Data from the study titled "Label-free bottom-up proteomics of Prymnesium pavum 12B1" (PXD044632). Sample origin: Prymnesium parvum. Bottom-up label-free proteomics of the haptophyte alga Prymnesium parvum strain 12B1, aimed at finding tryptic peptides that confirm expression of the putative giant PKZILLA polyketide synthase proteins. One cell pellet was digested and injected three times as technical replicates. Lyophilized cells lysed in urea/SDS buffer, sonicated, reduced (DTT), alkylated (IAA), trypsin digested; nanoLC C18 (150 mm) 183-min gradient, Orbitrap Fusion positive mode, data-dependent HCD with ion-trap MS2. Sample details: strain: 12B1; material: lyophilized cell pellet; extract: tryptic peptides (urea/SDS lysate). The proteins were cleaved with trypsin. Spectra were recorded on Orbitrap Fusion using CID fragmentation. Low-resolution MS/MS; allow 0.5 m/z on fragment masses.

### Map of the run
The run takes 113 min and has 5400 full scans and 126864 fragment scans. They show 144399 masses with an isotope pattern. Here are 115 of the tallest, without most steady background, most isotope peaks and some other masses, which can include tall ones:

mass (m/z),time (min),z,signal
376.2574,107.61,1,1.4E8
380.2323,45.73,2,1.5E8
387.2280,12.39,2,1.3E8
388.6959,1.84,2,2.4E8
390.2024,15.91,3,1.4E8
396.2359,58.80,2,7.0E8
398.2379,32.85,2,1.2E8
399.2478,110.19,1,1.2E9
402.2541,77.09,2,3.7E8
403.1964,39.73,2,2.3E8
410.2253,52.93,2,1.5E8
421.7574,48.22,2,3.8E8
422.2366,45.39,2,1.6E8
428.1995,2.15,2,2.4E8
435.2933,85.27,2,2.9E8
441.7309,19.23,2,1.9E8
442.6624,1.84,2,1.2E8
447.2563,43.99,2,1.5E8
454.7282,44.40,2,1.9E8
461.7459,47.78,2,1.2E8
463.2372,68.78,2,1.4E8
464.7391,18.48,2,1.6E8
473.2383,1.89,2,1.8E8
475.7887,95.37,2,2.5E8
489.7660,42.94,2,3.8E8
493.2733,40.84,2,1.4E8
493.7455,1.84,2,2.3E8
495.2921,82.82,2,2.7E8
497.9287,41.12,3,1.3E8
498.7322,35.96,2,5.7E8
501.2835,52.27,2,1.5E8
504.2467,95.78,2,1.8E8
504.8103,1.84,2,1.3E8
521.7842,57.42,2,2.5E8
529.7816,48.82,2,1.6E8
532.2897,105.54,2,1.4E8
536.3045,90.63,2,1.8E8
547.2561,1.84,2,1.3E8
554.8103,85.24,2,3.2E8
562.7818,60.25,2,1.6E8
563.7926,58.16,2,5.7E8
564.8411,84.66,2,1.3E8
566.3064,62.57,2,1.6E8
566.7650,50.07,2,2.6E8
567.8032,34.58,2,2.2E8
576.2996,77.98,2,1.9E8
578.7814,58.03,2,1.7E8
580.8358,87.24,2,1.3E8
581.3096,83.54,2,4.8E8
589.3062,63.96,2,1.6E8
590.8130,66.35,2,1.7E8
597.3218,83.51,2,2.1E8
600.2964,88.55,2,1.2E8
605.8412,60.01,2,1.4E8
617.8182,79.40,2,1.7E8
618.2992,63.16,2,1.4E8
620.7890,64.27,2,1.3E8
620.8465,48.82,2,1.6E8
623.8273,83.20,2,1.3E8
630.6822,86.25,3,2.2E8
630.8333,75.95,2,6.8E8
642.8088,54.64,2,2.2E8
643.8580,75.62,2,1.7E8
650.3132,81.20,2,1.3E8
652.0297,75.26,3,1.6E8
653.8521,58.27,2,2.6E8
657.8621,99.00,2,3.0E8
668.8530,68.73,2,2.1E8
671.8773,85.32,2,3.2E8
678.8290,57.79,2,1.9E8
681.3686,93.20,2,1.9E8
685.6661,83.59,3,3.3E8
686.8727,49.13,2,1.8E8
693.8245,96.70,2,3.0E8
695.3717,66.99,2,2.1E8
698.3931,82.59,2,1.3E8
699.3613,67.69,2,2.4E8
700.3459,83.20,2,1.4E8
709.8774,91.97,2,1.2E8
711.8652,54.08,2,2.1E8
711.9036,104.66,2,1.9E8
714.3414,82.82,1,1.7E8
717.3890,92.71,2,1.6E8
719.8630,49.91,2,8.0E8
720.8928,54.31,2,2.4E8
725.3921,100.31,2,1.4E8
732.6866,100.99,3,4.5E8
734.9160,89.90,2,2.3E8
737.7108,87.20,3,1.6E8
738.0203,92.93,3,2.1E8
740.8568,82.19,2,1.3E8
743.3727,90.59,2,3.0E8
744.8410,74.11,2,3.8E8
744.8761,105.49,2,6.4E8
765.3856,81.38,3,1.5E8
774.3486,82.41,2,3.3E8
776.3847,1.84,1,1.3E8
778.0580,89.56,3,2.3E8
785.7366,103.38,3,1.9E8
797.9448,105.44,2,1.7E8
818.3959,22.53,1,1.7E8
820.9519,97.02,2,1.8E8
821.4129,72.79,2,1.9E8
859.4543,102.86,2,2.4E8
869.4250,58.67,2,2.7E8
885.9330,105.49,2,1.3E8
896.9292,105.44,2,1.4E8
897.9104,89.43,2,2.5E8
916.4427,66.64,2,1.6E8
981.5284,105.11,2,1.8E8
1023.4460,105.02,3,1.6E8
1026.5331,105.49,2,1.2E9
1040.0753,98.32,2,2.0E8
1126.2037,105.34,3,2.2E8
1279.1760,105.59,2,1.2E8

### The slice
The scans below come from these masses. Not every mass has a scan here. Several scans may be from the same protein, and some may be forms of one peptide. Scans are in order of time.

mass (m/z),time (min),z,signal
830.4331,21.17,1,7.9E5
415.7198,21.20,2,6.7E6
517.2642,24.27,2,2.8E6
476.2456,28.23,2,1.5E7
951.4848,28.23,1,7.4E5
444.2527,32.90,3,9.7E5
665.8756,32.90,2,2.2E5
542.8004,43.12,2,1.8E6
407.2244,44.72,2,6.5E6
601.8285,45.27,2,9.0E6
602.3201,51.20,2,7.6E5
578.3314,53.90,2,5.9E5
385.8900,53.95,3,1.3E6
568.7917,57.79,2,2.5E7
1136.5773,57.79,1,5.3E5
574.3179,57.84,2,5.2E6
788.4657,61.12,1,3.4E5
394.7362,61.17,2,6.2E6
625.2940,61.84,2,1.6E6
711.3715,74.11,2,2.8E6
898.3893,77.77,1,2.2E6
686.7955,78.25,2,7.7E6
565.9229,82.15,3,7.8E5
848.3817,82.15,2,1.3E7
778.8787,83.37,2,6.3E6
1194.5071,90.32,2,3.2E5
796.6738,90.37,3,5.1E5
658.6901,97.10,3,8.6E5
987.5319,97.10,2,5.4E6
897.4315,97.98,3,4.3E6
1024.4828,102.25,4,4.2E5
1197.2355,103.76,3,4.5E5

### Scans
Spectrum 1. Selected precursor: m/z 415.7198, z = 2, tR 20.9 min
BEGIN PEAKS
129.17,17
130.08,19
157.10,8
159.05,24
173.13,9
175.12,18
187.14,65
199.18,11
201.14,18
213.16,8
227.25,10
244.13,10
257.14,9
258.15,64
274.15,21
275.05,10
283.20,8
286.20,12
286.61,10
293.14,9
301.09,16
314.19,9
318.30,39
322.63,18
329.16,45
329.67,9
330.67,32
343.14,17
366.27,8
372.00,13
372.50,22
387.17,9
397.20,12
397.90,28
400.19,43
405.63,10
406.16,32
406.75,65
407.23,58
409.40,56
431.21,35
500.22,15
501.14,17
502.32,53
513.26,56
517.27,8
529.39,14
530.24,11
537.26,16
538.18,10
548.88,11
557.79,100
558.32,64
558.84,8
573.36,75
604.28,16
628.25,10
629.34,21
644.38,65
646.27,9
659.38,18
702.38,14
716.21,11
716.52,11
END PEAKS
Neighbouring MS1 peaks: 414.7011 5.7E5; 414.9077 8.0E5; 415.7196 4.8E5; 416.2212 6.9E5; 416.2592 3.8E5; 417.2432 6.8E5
Top candidate: DAAAALGNK (confidence 0.99)
Protein: Acetyl-CoA carboxylase (AB1Y20_014521, A0AB34IBJ9)
Peak annotations: 130.08: y1-NH3, 159.05: a2, 187.14: b2, 244.13: y2-NH3, 258.15: b3, 318.30: y3, 329.16: b4, 400.19: b5, 406.75: p-H2O++, 431.21: y4, 502.32: y5, 513.26: b6, 573.36: y6, 644.38: y7

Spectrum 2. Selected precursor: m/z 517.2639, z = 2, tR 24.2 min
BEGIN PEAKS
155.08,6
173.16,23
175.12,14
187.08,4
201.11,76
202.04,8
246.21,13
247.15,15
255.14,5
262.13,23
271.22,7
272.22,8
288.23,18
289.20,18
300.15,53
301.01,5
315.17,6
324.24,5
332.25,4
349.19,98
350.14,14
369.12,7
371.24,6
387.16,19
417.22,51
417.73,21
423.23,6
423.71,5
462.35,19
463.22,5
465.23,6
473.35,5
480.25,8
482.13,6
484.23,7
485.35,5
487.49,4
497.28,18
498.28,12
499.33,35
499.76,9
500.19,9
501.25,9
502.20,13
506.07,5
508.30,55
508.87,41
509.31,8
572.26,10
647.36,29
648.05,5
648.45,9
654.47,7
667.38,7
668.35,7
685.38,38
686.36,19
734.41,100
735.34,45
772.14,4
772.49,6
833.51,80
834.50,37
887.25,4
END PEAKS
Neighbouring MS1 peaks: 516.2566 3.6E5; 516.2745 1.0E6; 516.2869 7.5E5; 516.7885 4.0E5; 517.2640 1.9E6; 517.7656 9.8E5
Top candidate: AEVSQGLSSR (confidence 0.99)
Protein: Plastid lipid-associated protein/fibrillin conserved domain-containing protein (AB1Y20_005559, A0AB34J4N2)
Peak annotations: 173.16: a2, 175.12: y1, 201.11: b2, 262.13: y2, 272.22: a3, 300.15: b3, 324.24: y6++, 332.25: y3-NH3, 349.19: y3, 350.14: y3 M+1, 369.12: b4-H2O, 387.16: b4, 417.22: y8++, 462.35: y4, 463.22: y4 M+1, 497.28: b5-H2O, 502.20: y5-NH3, 508.30: p-H2O++, 572.26: b6, 647.36: y6, 667.38: b7-H2O, 668.35: b7-NH3, 685.38: b7, 686.36: b7 M+1, 734.41: y7, 735.34: y7 M+1, 772.49: b8, 833.51: y8, 834.50: y8 M+1

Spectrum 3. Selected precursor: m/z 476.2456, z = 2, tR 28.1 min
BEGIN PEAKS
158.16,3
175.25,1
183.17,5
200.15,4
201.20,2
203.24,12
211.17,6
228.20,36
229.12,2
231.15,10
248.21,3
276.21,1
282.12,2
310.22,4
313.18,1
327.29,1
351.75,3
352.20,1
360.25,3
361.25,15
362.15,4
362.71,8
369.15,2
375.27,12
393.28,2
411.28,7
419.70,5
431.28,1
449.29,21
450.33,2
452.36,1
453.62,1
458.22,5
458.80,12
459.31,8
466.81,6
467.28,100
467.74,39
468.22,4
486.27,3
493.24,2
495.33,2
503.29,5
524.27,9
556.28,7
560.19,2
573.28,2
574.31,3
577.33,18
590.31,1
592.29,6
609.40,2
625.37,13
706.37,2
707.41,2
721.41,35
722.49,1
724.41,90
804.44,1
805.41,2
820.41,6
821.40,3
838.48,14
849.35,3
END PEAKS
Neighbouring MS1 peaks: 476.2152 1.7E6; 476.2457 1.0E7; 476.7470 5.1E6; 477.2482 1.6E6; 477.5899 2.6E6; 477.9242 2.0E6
Top candidate: INFQSNTK (confidence 0.99)
Protein: Acetyl-CoA carboxylase (AB1Y20_014521, A0AB34IBJ9)
Peak annotations: 200.15: a2, 211.17: b2-NH3, 228.20: b2, 231.15: y2-NH3, 248.21: y2, 362.71: y6++, 375.27: b3, 449.29: y4, 450.33: y4 M+1, 467.28: p-H2O++, 486.27: b4-NH3, 503.29: b4, 573.28: b5-NH3, 577.33: y5, 590.31: b5, 724.41: y6, 805.41: b7, 820.41: y7-H2O, 838.48: y7

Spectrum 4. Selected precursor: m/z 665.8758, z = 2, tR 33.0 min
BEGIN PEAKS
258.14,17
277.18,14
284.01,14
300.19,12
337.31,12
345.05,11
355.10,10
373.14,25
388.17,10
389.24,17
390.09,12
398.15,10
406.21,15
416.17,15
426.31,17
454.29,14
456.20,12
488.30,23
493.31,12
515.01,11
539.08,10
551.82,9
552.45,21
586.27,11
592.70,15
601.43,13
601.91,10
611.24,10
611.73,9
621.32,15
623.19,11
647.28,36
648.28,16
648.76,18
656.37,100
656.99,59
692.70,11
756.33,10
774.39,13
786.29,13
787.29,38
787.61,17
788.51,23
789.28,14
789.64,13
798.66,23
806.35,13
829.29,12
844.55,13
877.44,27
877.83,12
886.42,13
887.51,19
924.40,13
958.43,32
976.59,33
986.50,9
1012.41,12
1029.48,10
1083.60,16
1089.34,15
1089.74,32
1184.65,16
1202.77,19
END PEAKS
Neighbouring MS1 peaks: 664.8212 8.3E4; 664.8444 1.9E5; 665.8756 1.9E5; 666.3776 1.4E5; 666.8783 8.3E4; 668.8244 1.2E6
Top candidate: KILVANNGMAATK (confidence 0.99)
Protein: Acetyl-CoA carboxylase (AB1Y20_014521, A0AB34IBJ9)
Peak annotations: 337.31: b3-H2O, 355.10: b3, 373.14: y4-NH3, 426.31: a4, 454.29: b4, 601.91: y12++, 656.99: p-H2O++, 806.35: y8, 877.44: y9, 976.59: y10, 1012.41: b10, 1083.60: b11, 1089.74: y11, 1184.65: b12, 1202.77: y12

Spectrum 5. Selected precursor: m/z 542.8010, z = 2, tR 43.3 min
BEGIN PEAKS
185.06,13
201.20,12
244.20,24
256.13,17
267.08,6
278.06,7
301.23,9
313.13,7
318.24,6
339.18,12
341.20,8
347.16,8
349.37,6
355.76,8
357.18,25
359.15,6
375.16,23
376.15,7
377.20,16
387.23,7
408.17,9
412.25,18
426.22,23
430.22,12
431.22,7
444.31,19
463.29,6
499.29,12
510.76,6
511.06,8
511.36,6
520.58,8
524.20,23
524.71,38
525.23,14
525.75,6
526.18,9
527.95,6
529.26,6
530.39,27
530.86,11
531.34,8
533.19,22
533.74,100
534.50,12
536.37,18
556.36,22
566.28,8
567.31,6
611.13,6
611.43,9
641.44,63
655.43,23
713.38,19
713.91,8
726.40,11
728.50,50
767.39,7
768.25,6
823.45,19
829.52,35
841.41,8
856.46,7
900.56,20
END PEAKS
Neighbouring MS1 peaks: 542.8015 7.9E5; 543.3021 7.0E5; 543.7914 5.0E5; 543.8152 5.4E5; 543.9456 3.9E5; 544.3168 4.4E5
Top candidate: SPATSPLLNGK (confidence 0.99)
Protein: Plastid lipid-associated protein/fibrillin conserved domain-containing protein (AB1Y20_005559, A0AB34J4N2)
Peak annotations: 185.06: b2, 256.13: b3, 301.23: y3-NH3, 318.24: y3, 339.18: b4-H2O, 357.18: b4, 426.22: b5-H2O, 444.31: b5, 499.29: y10++, 533.74: p-H2O++, 641.44: y6, 728.50: y7, 767.39: b8, 829.52: y8, 900.56: y9

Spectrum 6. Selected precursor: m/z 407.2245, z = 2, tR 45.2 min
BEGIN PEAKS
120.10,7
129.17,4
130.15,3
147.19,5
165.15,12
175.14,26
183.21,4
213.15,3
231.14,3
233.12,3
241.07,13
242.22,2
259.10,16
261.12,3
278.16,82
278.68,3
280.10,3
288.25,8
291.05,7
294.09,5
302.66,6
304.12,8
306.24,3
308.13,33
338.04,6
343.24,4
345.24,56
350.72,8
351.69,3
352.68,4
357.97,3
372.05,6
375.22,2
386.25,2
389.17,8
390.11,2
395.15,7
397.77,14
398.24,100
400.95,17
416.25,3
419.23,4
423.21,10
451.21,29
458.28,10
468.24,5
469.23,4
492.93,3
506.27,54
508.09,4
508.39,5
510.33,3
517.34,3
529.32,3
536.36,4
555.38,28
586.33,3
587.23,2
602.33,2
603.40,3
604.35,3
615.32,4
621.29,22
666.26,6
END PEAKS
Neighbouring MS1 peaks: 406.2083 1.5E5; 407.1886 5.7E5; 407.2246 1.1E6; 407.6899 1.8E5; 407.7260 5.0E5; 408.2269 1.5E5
Top candidate: EEPLGLR (confidence 0.99)
Protein: Acetyl-CoA carboxylase (AB1Y20_014521, A0AB34IBJ9)
Peak annotations: 175.14: y1, 231.14: a2, 241.07: b2-H2O, 259.10: b2, 278.16: y5++, 288.25: y2, 345.24: y3, 398.24: p-H2O++, 451.21: b4-H2O, 458.28: y4, 555.38: y5, 621.29: b6-H2O

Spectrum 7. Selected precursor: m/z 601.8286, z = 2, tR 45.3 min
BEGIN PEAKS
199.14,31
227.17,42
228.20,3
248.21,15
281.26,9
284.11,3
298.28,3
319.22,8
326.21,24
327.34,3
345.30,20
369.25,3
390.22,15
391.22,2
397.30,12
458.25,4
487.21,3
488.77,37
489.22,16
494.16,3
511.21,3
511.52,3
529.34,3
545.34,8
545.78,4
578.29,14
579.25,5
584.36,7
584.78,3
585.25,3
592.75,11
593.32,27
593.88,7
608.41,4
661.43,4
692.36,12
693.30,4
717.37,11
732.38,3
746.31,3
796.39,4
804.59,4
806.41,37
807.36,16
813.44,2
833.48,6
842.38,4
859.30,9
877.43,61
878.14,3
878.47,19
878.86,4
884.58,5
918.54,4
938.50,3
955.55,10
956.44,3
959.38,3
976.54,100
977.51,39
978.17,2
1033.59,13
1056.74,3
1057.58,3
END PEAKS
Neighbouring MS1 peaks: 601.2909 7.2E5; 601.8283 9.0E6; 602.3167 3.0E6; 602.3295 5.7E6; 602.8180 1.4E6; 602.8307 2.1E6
Relative to scan 4, the neutral mass is about 128.09 Da lighter. Recurring here: scan 4's y8, y9 and y10. Moved by the same mass: that scan's b3 to 227.17 (b2 here), b4 to 326.21 (b3 here), b10 to 884.58 (b9 here), b11 to 955.55 (b10 here).
Top candidate: ILVANNGMAATK (confidence 0.99)
Protein: Acetyl-CoA carboxylase (AB1Y20_014521, A0AB34IBJ9)
Peak annotations: 199.14: a2, 227.17: b2, 248.21: y2, 298.28: a3, 319.22: y3, 326.21: b3, 369.25: a4, 390.22: y4, 391.22: y4 M+1, 397.30: b4, 488.77: y10++, 511.21: b5, 545.34: y11++, 578.29: y6, 579.25: y6 M+1, 592.75: p-H2O++, 608.41: b6-NH3, 692.36: y7, 693.30: y7 M+1, 796.39: b8-NH3, 806.41: y8, 807.36: y8 M+1, 813.44: b8, 877.43: y9, 884.58: b9, 938.50: b10-NH3, 955.55: b10, 956.44: b10 M+1, 959.38: y10-NH3, 976.54: y10, 977.51: y10 M+1

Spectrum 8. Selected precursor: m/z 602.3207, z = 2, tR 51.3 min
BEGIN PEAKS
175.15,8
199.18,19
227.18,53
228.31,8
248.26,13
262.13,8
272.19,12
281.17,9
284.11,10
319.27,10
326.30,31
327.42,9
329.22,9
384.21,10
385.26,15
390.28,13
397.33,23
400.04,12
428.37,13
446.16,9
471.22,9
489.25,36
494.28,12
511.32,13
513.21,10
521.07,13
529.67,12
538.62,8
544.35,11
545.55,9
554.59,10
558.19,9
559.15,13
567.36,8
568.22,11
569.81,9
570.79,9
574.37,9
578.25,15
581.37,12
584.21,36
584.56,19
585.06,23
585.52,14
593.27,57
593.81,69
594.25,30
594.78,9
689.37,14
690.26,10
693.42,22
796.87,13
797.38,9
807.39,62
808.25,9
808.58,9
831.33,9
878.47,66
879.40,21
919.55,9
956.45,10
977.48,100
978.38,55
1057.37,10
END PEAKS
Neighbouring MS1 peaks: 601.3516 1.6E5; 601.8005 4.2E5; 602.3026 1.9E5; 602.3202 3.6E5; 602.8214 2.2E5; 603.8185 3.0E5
Compared with scan 7, the neutral mass is about 0.98 Da heavier. The peaks in common include scan 7's b3, b4, b5, y2, y3, y4, y6 and y10++.
Top candidate: ILVANN(deam)GMAATK (confidence 0.99)
Protein: Acetyl-CoA carboxylase (AB1Y20_014521, A0AB34IBJ9)
Peak annotations: 199.18: a2, 227.18: b2, 248.26: y2, 319.27: y3, 326.30: b3, 390.28: y4, 397.33: b4, 489.25: y10++, 494.28: b5-NH3, 511.32: b5, 578.25: y6, 593.81: p-H2O++, 693.42: y7, 797.38: b8-NH3, 807.39: y8, 808.25: y8 M+1, 878.47: y9, 879.40: y9 M+1, 956.45: b10, 977.48: y10, 978.38: y10 M+1

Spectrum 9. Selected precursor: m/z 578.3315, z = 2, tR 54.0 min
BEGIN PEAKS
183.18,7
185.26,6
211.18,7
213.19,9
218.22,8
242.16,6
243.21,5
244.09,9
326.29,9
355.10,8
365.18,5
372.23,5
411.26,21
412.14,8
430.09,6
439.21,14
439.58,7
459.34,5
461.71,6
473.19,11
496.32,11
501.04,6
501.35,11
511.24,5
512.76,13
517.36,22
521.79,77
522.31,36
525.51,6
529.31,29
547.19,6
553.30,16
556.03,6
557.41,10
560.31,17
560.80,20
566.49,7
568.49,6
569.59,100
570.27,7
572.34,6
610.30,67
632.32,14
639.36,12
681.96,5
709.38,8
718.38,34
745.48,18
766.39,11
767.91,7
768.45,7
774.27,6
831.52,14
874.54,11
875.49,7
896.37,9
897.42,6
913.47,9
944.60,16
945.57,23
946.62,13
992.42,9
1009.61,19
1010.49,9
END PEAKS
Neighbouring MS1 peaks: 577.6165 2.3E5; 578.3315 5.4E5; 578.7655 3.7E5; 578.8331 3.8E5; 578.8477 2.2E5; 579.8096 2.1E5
Top candidate: LPAELDEKLK (confidence 0.99)
Protein: Acetyl-CoA carboxylase (AB1Y20_014521, A0AB34IBJ9)
Peak annotations: 183.18: a2, 211.18: b2, 242.16: y2-H2O, 411.26: b4, 412.14: b4 M+1, 496.32: a5 or b9-H2O++, 517.36: y4, 521.79: y9++, 569.59: p-H2O++, 632.32: y5, 639.36: b6, 745.48: y6, 768.45: b7, 874.54: y7, 875.49: y7 M+1, 896.37: b8, 897.42: b8 M+1, 945.57: y8, 946.62: y8 M+1, 1009.61: b9, 1010.49: b9 M+1

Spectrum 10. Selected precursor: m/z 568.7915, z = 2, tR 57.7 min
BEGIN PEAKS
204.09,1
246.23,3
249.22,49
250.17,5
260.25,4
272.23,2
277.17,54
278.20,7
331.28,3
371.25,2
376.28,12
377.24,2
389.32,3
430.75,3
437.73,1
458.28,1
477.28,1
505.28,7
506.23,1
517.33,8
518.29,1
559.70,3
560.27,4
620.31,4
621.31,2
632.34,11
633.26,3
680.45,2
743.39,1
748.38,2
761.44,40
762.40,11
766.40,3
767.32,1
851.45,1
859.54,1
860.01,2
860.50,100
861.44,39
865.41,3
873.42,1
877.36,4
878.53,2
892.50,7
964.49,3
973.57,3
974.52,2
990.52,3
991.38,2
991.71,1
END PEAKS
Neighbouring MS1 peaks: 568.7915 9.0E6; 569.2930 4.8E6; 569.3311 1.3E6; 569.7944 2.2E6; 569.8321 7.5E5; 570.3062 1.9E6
Top candidate: YLVEDGAEIK (confidence 0.99)
Protein: Acetyl-CoA carboxylase (AB1Y20_014521, A0AB34IBJ9)
Peak annotations: 249.22: a2, 260.25: y2, 277.17: b2, 376.28: b3, 377.24: b3 M+1, 389.32: y3, 430.75: y8++, 505.28: b4, 506.23: b4 M+1, 517.33: y5, 518.29: y5 M+1, 620.31: b5, 621.31: b5 M+1, 632.34: y6, 633.26: y6 M+1, 748.38: b7, 761.44: y7, 762.40: y7 M+1, 860.50: y8, 861.44: y8 M+1, 877.36: b8, 878.53: b8 M+1, 973.57: y9, 974.52: y9 M+1, 990.52: b9, 991.38: b9 M+1

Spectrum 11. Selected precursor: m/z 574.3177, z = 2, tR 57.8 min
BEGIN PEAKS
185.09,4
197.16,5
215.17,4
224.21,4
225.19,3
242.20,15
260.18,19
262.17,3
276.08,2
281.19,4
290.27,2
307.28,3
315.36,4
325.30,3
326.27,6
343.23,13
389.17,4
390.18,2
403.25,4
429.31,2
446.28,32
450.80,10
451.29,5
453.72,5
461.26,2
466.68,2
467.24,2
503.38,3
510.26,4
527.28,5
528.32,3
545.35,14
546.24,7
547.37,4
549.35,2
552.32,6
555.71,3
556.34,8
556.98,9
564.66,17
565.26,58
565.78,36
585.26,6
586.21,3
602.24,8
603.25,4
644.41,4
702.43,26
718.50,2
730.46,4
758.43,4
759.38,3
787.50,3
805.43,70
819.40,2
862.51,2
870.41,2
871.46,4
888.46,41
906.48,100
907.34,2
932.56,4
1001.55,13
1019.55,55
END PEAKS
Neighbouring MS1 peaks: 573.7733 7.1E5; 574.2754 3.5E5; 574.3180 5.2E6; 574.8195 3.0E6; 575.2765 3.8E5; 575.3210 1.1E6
Top candidate: KITPFDGELK (confidence 0.99)
Protein: Acetyl-CoA carboxylase (AB1Y20_014521, A0AB34IBJ9)
Peak annotations: 224.21: b2-H2O, 242.20: b2, 260.18: y2, 281.19: y5++, 315.36: a3, 325.30: b3-H2O, 326.27: b3-NH3, 343.23: b3, 389.17: y3, 403.25: y7++, 429.31: y4-NH3, 446.28: y4, 453.72: y8++, 510.26: y9++, 565.26: p-H2O++, 702.43: b6, 759.38: b7, 787.50: y7-H2O, 805.43: y7, 870.41: b8-H2O, 871.46: b8-NH3, 888.46: b8, 906.48: y8, 907.34: y8 M+1, 1001.55: b9, 1019.55: y9

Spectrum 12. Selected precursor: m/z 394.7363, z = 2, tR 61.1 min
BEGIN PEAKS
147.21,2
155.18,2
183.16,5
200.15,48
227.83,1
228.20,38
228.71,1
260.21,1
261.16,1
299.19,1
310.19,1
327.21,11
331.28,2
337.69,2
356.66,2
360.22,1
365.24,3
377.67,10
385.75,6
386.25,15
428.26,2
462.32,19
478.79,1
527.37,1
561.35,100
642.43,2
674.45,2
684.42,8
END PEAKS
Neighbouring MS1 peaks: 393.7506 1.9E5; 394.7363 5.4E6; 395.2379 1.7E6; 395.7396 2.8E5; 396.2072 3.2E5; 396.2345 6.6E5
Top candidate: NLVMALK (confidence 0.99)
Protein: Acetyl-CoA carboxylase (AB1Y20_014521, A0AB34IBJ9)
Peak annotations: 200.15: a2, 228.20: b2, 260.21: y2, 327.21: b3, 331.28: y3, 337.69: y6++, 385.75: p-H2O++, 462.32: y4, 561.35: y5, 642.43: b6

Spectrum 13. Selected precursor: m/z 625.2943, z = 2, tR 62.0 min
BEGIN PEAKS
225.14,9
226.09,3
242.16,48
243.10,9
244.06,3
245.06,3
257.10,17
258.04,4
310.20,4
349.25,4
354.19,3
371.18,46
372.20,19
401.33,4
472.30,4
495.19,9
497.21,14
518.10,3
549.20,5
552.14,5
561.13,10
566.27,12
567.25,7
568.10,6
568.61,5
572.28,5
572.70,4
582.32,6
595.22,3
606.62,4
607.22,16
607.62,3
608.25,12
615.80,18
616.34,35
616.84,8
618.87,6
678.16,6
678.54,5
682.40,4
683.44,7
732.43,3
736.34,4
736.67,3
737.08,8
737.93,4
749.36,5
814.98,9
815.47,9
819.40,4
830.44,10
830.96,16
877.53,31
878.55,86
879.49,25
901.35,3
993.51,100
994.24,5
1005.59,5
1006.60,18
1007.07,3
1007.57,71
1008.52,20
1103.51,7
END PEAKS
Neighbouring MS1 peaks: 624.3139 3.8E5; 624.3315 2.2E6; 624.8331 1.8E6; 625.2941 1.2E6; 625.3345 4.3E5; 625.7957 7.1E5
Top candidate: AGQPFAEAEAMK (confidence 0.99)
Protein: Acetyl-CoA carboxylase (AB1Y20_014521, A0AB34IBJ9)
Peak annotations: 257.10: b3, 349.25: y3, 354.19: b4, 497.21: y9++, 549.20: y5, 561.13: y10++, 572.28: b6, 616.34: p-H2O++, 678.16: y6, 683.44: b7-H2O, 749.36: y7, 901.35: b9, 993.51: y9

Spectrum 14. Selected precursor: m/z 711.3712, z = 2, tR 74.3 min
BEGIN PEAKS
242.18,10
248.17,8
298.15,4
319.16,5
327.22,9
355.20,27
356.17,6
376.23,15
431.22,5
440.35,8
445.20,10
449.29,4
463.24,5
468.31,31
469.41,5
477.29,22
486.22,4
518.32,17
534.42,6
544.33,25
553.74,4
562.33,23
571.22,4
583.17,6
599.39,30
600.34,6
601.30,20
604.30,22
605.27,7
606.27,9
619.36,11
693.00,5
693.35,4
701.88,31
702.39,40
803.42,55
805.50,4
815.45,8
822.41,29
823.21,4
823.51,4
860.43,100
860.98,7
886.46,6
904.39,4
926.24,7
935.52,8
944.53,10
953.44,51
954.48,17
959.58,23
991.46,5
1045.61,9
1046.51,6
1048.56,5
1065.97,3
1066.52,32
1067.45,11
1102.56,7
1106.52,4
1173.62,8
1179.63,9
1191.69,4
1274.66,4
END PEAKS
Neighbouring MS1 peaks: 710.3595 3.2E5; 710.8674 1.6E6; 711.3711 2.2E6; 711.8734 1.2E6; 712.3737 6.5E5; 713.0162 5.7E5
Top candidate: TITFVGPTSPVM(ox)R (confidence 0.98)
Protein: Acetyl-CoA carboxylase (AB1Y20_014521, A0AB34IBJ9)
Peak annotations: 298.15: b3-H2O, 445.20: b4-H2O, 463.24: b4, 518.32: y4, 534.42: a5, 544.33: b5-H2O, 553.74: y10++, 562.33: b5, 601.30: b6-H2O, 604.30: y11++, 619.36: b6, 702.39: p-H2O++, 803.42: y7, 860.43: y8, 886.46: b9-H2O, 904.39: b9, 959.58: y9, 1106.52: y10

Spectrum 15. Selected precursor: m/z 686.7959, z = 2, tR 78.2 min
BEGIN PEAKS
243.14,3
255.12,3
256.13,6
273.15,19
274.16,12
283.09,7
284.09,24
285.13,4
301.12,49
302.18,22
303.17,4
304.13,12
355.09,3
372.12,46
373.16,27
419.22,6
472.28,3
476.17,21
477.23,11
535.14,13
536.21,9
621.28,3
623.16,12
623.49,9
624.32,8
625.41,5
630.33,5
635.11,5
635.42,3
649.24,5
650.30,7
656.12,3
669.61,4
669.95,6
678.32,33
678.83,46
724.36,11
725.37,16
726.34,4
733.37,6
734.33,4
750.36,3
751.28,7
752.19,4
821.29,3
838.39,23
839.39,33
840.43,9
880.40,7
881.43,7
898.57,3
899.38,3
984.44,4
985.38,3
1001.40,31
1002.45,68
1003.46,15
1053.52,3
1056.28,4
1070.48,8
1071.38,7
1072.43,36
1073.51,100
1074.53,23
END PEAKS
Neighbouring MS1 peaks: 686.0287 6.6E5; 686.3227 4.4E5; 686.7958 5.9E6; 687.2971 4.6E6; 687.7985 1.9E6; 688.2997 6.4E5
Top candidate: NWAYNTFGDER (confidence 0.99)
Protein: Acetyl-CoA carboxylase (AB1Y20_014521, A0AB34IBJ9)
Peak annotations: 273.15: a2, 283.09: b2-H2O, 284.09: b2-NH3, 301.12: b2, 304.13: y2, 355.09: b3-NH3, 372.12: b3, 419.22: y3, 476.17: y4, 535.14: b4, 623.16: y5, 649.24: b5, 724.36: y6, 750.36: b6, 821.29: y7-NH3, 838.39: y7, 880.40: b7-NH3, 984.44: y8-NH3, 1001.40: y8, 1072.43: y9

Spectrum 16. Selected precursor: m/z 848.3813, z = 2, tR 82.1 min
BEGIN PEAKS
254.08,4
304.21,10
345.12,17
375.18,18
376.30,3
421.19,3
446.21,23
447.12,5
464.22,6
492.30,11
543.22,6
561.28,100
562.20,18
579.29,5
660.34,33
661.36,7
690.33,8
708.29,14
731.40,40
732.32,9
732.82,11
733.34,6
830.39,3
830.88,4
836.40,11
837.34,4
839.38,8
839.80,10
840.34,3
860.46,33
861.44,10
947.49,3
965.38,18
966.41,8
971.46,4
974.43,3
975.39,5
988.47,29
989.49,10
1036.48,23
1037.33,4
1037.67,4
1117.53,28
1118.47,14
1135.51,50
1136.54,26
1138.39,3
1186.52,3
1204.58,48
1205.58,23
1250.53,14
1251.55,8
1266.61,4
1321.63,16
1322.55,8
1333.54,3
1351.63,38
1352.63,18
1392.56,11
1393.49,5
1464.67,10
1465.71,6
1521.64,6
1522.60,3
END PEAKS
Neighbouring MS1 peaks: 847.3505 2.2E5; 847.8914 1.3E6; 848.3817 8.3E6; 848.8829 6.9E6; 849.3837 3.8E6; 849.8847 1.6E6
Top candidate: AC(cam)IFSEQEAVDAAER (confidence 0.99)
Protein: Acetyl-CoA carboxylase (AB1Y20_014521, A0AB34IBJ9)
Peak annotations: 304.21: y2, 345.12: b3, 375.18: y3, 376.30: y3 M+1, 446.21: y4, 447.12: y4 M+1, 464.22: a4, 492.30: b4, 543.22: y5-H2O, 561.28: y5, 562.20: y5 M+1, 579.29: b5, 660.34: y6, 661.36: y6 M+1, 690.33: b6-H2O, 708.29: b6, 731.40: y7, 732.32: y7 M+1, 732.82: y13++, 836.40: b7, 837.34: b7 M+1, 839.38: p-H2O++, 860.46: y8, 861.44: y8 M+1, 947.49: b8-H2O, 965.38: b8, 966.41: b8 M+1, 971.46: y9-NH3, 988.47: y9, 989.49: y9 M+1, 1036.48: b9, 1037.33: b9 M+1, 1117.53: y10, 1135.51: b10, 1136.54: b10 M+1, 1186.52: y11-H2O, 1204.58: y11, 1205.58: y11 M+1, 1250.53: b11, 1251.55: b11 M+1, 1321.63: b12, 1322.55: b12 M+1, 1333.54: y12-H2O, 1351.63: y12, 1352.63: y12 M+1, 1392.56: b13, 1393.49: b13 M+1, 1464.67: y13, 1465.71: y13 M+1, 1521.64: b14, 1522.60: b14 M+1

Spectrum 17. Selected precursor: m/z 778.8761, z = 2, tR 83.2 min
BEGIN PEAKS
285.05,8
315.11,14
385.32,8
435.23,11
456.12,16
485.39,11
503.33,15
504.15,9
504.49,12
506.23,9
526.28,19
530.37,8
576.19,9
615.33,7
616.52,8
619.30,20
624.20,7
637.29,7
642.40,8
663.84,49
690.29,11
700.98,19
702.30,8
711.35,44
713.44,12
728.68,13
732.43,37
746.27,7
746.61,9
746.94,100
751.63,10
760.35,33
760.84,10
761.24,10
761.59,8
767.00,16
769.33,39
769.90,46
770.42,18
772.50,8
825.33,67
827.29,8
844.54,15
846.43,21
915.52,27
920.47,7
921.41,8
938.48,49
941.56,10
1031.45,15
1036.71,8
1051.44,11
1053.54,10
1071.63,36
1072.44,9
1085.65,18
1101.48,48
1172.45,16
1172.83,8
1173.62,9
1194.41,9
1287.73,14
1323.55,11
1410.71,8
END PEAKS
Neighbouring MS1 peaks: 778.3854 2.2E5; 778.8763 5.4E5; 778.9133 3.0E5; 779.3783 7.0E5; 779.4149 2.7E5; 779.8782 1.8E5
Top candidate: GVIDAYINGQYESK (confidence 0.99)
Protein: Acetyl-CoA carboxylase (AB1Y20_014521, A0AB34IBJ9)
Peak annotations: 385.32: b4, 456.12: b5, 526.28: y4, 619.30: b6, 637.29: y5-NH3, 700.98: y12++, 711.35: y6, 732.43: b7, 769.90: p-H2O++, 825.33: y7, 846.43: b8, 920.47: y8-H2O, 921.41: y8-NH3, 938.48: y8, 1031.45: b10, 1101.48: y9, 1172.45: y10, 1323.55: b12, 1410.71: b13

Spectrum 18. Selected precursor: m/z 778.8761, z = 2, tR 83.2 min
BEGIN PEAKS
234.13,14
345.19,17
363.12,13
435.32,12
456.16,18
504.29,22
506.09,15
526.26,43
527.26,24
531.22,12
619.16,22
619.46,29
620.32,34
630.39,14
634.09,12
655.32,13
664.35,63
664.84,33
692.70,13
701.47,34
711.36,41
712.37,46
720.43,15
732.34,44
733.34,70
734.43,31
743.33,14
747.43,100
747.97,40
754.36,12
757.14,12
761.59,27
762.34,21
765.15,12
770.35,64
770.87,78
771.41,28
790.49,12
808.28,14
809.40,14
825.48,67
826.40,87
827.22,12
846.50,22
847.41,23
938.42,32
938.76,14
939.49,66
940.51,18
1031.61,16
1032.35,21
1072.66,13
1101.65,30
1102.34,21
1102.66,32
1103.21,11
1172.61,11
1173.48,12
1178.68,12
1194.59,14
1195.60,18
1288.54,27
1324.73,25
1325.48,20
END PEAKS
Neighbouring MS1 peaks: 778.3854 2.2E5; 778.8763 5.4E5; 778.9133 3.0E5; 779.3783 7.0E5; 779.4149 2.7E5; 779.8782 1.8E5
Same precursor as scan 17 and at about the same time. The peaks in common include that scan's b8, b10, y4, y6, y7, y8, y9 and y10.
Top candidate: GVIDAYINGQYESK (confidence 0.99)
Protein: Acetyl-CoA carboxylase (AB1Y20_014521, A0AB34IBJ9)
Peak annotations: 234.13: y2, 345.19: y3-H2O, 363.12: y3, 456.16: b5, 526.26: y4, 619.46: b6, 711.36: y6, 732.34: b7, 770.87: p-NH3++, 808.28: y7-NH3, 825.48: y7, 846.50: b8, 938.42: y8, 1031.61: b10, 1101.65: y9, 1172.61: y10, 1194.59: b11

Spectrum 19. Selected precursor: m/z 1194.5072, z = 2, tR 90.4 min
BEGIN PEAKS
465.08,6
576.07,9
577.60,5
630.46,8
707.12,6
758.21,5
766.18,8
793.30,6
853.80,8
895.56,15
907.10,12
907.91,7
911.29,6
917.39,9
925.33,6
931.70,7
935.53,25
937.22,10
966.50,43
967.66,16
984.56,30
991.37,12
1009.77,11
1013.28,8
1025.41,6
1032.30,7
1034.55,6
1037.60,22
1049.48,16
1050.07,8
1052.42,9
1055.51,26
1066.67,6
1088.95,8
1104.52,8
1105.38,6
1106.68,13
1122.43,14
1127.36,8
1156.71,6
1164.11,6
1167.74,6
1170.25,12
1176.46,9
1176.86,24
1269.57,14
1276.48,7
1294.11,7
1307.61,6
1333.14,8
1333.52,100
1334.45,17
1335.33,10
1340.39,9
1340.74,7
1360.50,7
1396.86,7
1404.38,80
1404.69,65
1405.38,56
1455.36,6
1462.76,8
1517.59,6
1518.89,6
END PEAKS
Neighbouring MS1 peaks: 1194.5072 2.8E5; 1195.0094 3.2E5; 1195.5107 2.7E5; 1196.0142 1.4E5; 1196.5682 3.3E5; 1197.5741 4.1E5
Top candidate: IFEEGPPTIAPDDTFC(cam)EM(ox)M(ox)R (confidence 0.90)
Protein: Acetyl-CoA carboxylase (AB1Y20_014521, A0AB34IBJ9)
Peak annotations: 576.07: b5, 758.21: y5, 907.10: y15++, 935.53: y16++, 966.50: b9-H2O, 967.66: b9-H2O M+1, 984.56: b9, 1037.60: b10-H2O, 1055.51: b10, 1104.52: y8-NH3, 1105.38: y8-NH3 M+1, 1333.52: y10, 1334.45: y10 M+1, 1404.38: y11, 1517.59: y12

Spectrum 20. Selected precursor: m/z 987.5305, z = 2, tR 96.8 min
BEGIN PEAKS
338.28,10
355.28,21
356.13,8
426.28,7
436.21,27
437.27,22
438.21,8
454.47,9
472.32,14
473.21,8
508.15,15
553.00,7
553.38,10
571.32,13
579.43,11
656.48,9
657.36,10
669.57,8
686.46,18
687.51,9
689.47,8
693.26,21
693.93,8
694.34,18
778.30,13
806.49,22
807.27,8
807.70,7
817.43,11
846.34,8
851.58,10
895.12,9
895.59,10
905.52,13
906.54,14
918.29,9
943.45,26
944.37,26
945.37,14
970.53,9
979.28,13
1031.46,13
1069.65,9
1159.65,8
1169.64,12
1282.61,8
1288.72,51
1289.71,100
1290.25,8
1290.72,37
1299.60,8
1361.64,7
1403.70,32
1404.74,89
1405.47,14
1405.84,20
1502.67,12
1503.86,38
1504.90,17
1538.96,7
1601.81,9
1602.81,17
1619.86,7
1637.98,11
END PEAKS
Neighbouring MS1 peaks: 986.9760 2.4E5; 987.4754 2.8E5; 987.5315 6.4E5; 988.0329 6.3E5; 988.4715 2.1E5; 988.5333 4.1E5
Top candidate: SVSVVVDPQSAVINAAVYR (confidence 0.99)
Protein: Acetyl-CoA carboxylase (AB1Y20_014521, A0AB34IBJ9)
Peak annotations: 338.28: y2, 355.28: b4-H2O, 437.27: y3, 438.21: y3 M+1, 472.32: b5, 553.38: b6-H2O, 571.32: b6, 579.43: y5, 686.46: b7, 687.51: b7 M+1, 693.26: y6, 806.49: y7, 905.52: y8, 970.53: a10, 1069.65: b11, 1288.72: y12, 1403.70: y13, 1502.67: y14, 1601.81: y15, 1619.86: b17-NH3

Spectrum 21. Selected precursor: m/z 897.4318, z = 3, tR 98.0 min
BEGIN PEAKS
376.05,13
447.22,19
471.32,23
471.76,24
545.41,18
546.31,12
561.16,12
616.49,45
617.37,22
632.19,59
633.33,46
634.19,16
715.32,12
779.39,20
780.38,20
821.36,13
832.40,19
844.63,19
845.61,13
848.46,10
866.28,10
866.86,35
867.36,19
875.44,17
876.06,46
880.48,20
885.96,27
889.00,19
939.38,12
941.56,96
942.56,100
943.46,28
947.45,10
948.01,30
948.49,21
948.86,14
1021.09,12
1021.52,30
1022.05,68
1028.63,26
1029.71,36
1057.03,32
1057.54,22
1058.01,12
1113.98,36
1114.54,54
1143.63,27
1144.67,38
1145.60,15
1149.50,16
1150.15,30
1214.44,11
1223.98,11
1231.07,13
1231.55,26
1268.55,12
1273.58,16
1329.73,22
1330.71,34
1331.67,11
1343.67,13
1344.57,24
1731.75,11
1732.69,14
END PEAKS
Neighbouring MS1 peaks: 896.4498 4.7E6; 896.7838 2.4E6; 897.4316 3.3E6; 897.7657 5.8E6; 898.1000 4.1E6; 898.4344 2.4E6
Top candidate: ETYANAFAQHVEGEDSPEVASLVVK (confidence 0.99)
Protein: Acetyl-CoA carboxylase (AB1Y20_014521, A0AB34IBJ9)
Peak annotations: 447.22: b4-H2O, 471.32: y9++, 545.41: y5, 561.16: b5-H2O, 616.49: y6, 617.37: y6 M+1, 632.19: y18+++ or b6-H2O, 715.32: y7, 779.39: y15++ or b7-H2O, 780.38: b7-NH3, 844.63: y8, 875.44: b16++, 941.56: y9, 947.45: y18++, 1021.09: y19++, 1028.63: y10, 1057.03: y20++, 1113.98: y21++, 1143.63: y11, 1149.50: y22++, 1231.07: y23++, 1329.73: y13, 1343.67: b12-H2O, 1731.75: b16-H2O

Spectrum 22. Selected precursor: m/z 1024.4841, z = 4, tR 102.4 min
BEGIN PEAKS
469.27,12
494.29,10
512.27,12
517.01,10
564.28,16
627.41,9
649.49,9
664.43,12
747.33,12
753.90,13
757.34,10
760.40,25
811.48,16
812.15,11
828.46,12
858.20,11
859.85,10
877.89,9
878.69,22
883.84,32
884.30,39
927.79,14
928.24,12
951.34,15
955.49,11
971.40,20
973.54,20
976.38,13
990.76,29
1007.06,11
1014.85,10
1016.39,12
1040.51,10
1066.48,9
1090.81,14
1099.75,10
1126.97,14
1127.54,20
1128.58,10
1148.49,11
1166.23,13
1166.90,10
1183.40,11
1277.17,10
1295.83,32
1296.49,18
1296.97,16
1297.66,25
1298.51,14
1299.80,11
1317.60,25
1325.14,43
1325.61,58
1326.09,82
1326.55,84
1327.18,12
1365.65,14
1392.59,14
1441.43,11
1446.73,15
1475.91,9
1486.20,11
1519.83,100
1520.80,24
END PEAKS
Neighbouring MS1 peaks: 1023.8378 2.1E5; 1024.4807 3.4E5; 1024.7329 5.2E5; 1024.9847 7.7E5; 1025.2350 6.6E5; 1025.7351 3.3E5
Top candidate: IGANLMAQTAGVSTMPWNGDGMTATLDKDGNVPQKDFDK (confidence 0.90)
Protein: Acetyl-CoA carboxylase (AB1Y20_014521, A0AB34IBJ9)
Peak annotations: 469.27: b5, 883.84: y24+++, 971.40: b10, 976.38: y8, 1040.51: y19++, 1126.97: y21++, 1127.54: b12, 1128.58: b12 M+1, 1183.40: y22++, 1295.83: b26++, 1297.66: b14-H2O, 1298.51: b14-H2O M+1, 1325.61: y24++, 1441.43: y26++, 1446.73: b15

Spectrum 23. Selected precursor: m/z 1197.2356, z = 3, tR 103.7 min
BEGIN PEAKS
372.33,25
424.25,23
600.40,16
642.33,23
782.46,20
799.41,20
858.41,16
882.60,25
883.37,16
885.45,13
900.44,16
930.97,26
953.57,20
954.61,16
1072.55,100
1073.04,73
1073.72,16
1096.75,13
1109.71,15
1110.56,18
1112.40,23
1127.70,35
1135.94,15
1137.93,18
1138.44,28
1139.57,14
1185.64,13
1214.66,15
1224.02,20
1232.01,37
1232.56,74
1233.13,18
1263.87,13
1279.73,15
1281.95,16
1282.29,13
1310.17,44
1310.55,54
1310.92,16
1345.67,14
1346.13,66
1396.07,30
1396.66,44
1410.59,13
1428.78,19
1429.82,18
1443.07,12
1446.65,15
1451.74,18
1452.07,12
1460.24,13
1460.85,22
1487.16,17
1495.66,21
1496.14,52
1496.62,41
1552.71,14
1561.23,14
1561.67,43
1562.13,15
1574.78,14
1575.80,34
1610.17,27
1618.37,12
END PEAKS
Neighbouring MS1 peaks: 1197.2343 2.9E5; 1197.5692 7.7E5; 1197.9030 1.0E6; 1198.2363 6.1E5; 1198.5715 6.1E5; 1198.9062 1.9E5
Compared with scan 22, the neutral mass is about 505.22 Da lighter. The peaks in common include that scan's b12 and b15. Shifted by that mass, divided by the ion's charge: that scan's y22++ to 930.97 (y18++ here), y24++ to 1072.55 (y20++ here).
Top candidate: IGANLMAQTAGVSTMPWNGDGMTATLDKDGNVPQK (confidence 0.90)
Protein: Acetyl-CoA carboxylase (AB1Y20_014521, A0AB34IBJ9)
Peak annotations: 372.33: y3, 600.40: b6, 642.33: y6, 782.46: b8-NH3, 799.41: b8, 885.45: y8, 900.44: b9, 930.97: y18++, 953.57: b10-H2O, 1072.55: y20++, 1109.71: b12-H2O, 1110.56: b12-NH3, 1127.70: b12, 1138.44: y21++, 1214.66: y11 or b13, 1232.56: y23++, 1281.95: y24++, 1310.55: y25++, 1346.13: y26++, 1396.07: y27++, 1428.78: b15-H2O, 1429.82: b15-H2O M+1, 1446.65: b15, 1460.24: y28++, 1496.14: y29++, 1561.67: y30++, 1574.78: y15, 1610.17: b32++

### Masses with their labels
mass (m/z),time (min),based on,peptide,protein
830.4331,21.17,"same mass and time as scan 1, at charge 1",DAAAALGNK,Acetyl-CoA carboxylase (A0AB34IBJ9)
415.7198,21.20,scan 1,DAAAALGNK,Acetyl-CoA carboxylase (A0AB34IBJ9)
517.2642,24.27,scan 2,AEVSQGLSSR,Plastid lipid-associated protein/fibrillin conserved domain-containing protein (A0AB34J4N2)
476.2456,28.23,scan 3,INFQSNTK,Acetyl-CoA carboxylase (A0AB34IBJ9)
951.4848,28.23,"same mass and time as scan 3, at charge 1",INFQSNTK,Acetyl-CoA carboxylase (A0AB34IBJ9)
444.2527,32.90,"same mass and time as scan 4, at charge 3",KILVANNGMAATK,Acetyl-CoA carboxylase (A0AB34IBJ9)
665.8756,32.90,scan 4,KILVANNGMAATK,Acetyl-CoA carboxylase (A0AB34IBJ9)
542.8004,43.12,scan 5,SPATSPLLNGK,Plastid lipid-associated protein/fibrillin conserved domain-containing protein (A0AB34J4N2)
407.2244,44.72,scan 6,EEPLGLR,Acetyl-CoA carboxylase (A0AB34IBJ9)
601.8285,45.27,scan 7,ILVANNGMAATK,Acetyl-CoA carboxylase (A0AB34IBJ9)
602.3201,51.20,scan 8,ILVANN(deam)GMAATK,Acetyl-CoA carboxylase (A0AB34IBJ9)
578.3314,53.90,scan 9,LPAELDEKLK,Acetyl-CoA carboxylase (A0AB34IBJ9)
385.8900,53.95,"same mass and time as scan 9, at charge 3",LPAELDEKLK,Acetyl-CoA carboxylase (A0AB34IBJ9)
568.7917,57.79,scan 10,YLVEDGAEIK,Acetyl-CoA carboxylase (A0AB34IBJ9)
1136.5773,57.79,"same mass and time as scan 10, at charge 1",YLVEDGAEIK,Acetyl-CoA carboxylase (A0AB34IBJ9)
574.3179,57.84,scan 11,KITPFDGELK,Acetyl-CoA carboxylase (A0AB34IBJ9)
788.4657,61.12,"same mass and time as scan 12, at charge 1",NLVMALK,Acetyl-CoA carboxylase (A0AB34IBJ9)
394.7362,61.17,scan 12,NLVMALK,Acetyl-CoA carboxylase (A0AB34IBJ9)
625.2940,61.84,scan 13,AGQPFAEAEAMK,Acetyl-CoA carboxylase (A0AB34IBJ9)
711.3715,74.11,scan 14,TITFVGPTSPVM(ox)R,Acetyl-CoA carboxylase (A0AB34IBJ9)
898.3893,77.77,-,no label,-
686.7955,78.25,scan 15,NWAYNTFGDER,Acetyl-CoA carboxylase (A0AB34IBJ9)
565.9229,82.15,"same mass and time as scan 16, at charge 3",AC(cam)IFSEQEAVDAAER,Acetyl-CoA carboxylase (A0AB34IBJ9)
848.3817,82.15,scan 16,AC(cam)IFSEQEAVDAAER,Acetyl-CoA carboxylase (A0AB34IBJ9)
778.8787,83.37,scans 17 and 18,GVIDAYINGQYESK,Acetyl-CoA carboxylase (A0AB34IBJ9)
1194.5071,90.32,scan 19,IFEEGPPTIAPDDTFC(cam)EM(ox)M(ox)R,Acetyl-CoA carboxylase (A0AB34IBJ9)
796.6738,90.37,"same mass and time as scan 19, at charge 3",IFEEGPPTIAPDDTFC(cam)EM(ox)M(ox)R,Acetyl-CoA carboxylase (A0AB34IBJ9)
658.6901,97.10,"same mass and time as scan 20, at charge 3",SVSVVVDPQSAVINAAVYR,Acetyl-CoA carboxylase (A0AB34IBJ9)
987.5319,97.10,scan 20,SVSVVVDPQSAVINAAVYR,Acetyl-CoA carboxylase (A0AB34IBJ9)
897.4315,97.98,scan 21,ETYANAFAQHVEGEDSPEVASLVVK,Acetyl-CoA carboxylase (A0AB34IBJ9)
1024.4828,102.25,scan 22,IGANLMAQTAGVSTMPWNGDGMTATLDKDGNVPQKDFDK,Acetyl-CoA carboxylase (A0AB34IBJ9)
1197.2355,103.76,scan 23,IGANLMAQTAGVSTMPWNGDGMTATLDKDGNVPQK,Acetyl-CoA carboxylase (A0AB34IBJ9)

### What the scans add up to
- Scans 1, 3, 4, 6, 7, 8, 9, 10, 11, 12, 13, 14, 15, 16, 17, 18, 19, 20, 21, 22 and 23: 19 peptides of Acetyl-CoA carboxylase (AB1Y20_014521, A0AB34IBJ9). These scans cover residues 86-98, 105-115, 198-210, 216-269, 353-372, 496-503, 540-546, 588-606, 697-703, 733-754, 796-805, 861-904 and 907-920 of its 2184 residues.
- Scans 2 and 5: 2 peptides of Plastid lipid-associated protein/fibrillin conserved domain-containing protein (AB1Y20_005559, A0AB34J4N2). These scans cover residues 110-119 and 142-152 of its 310 residues.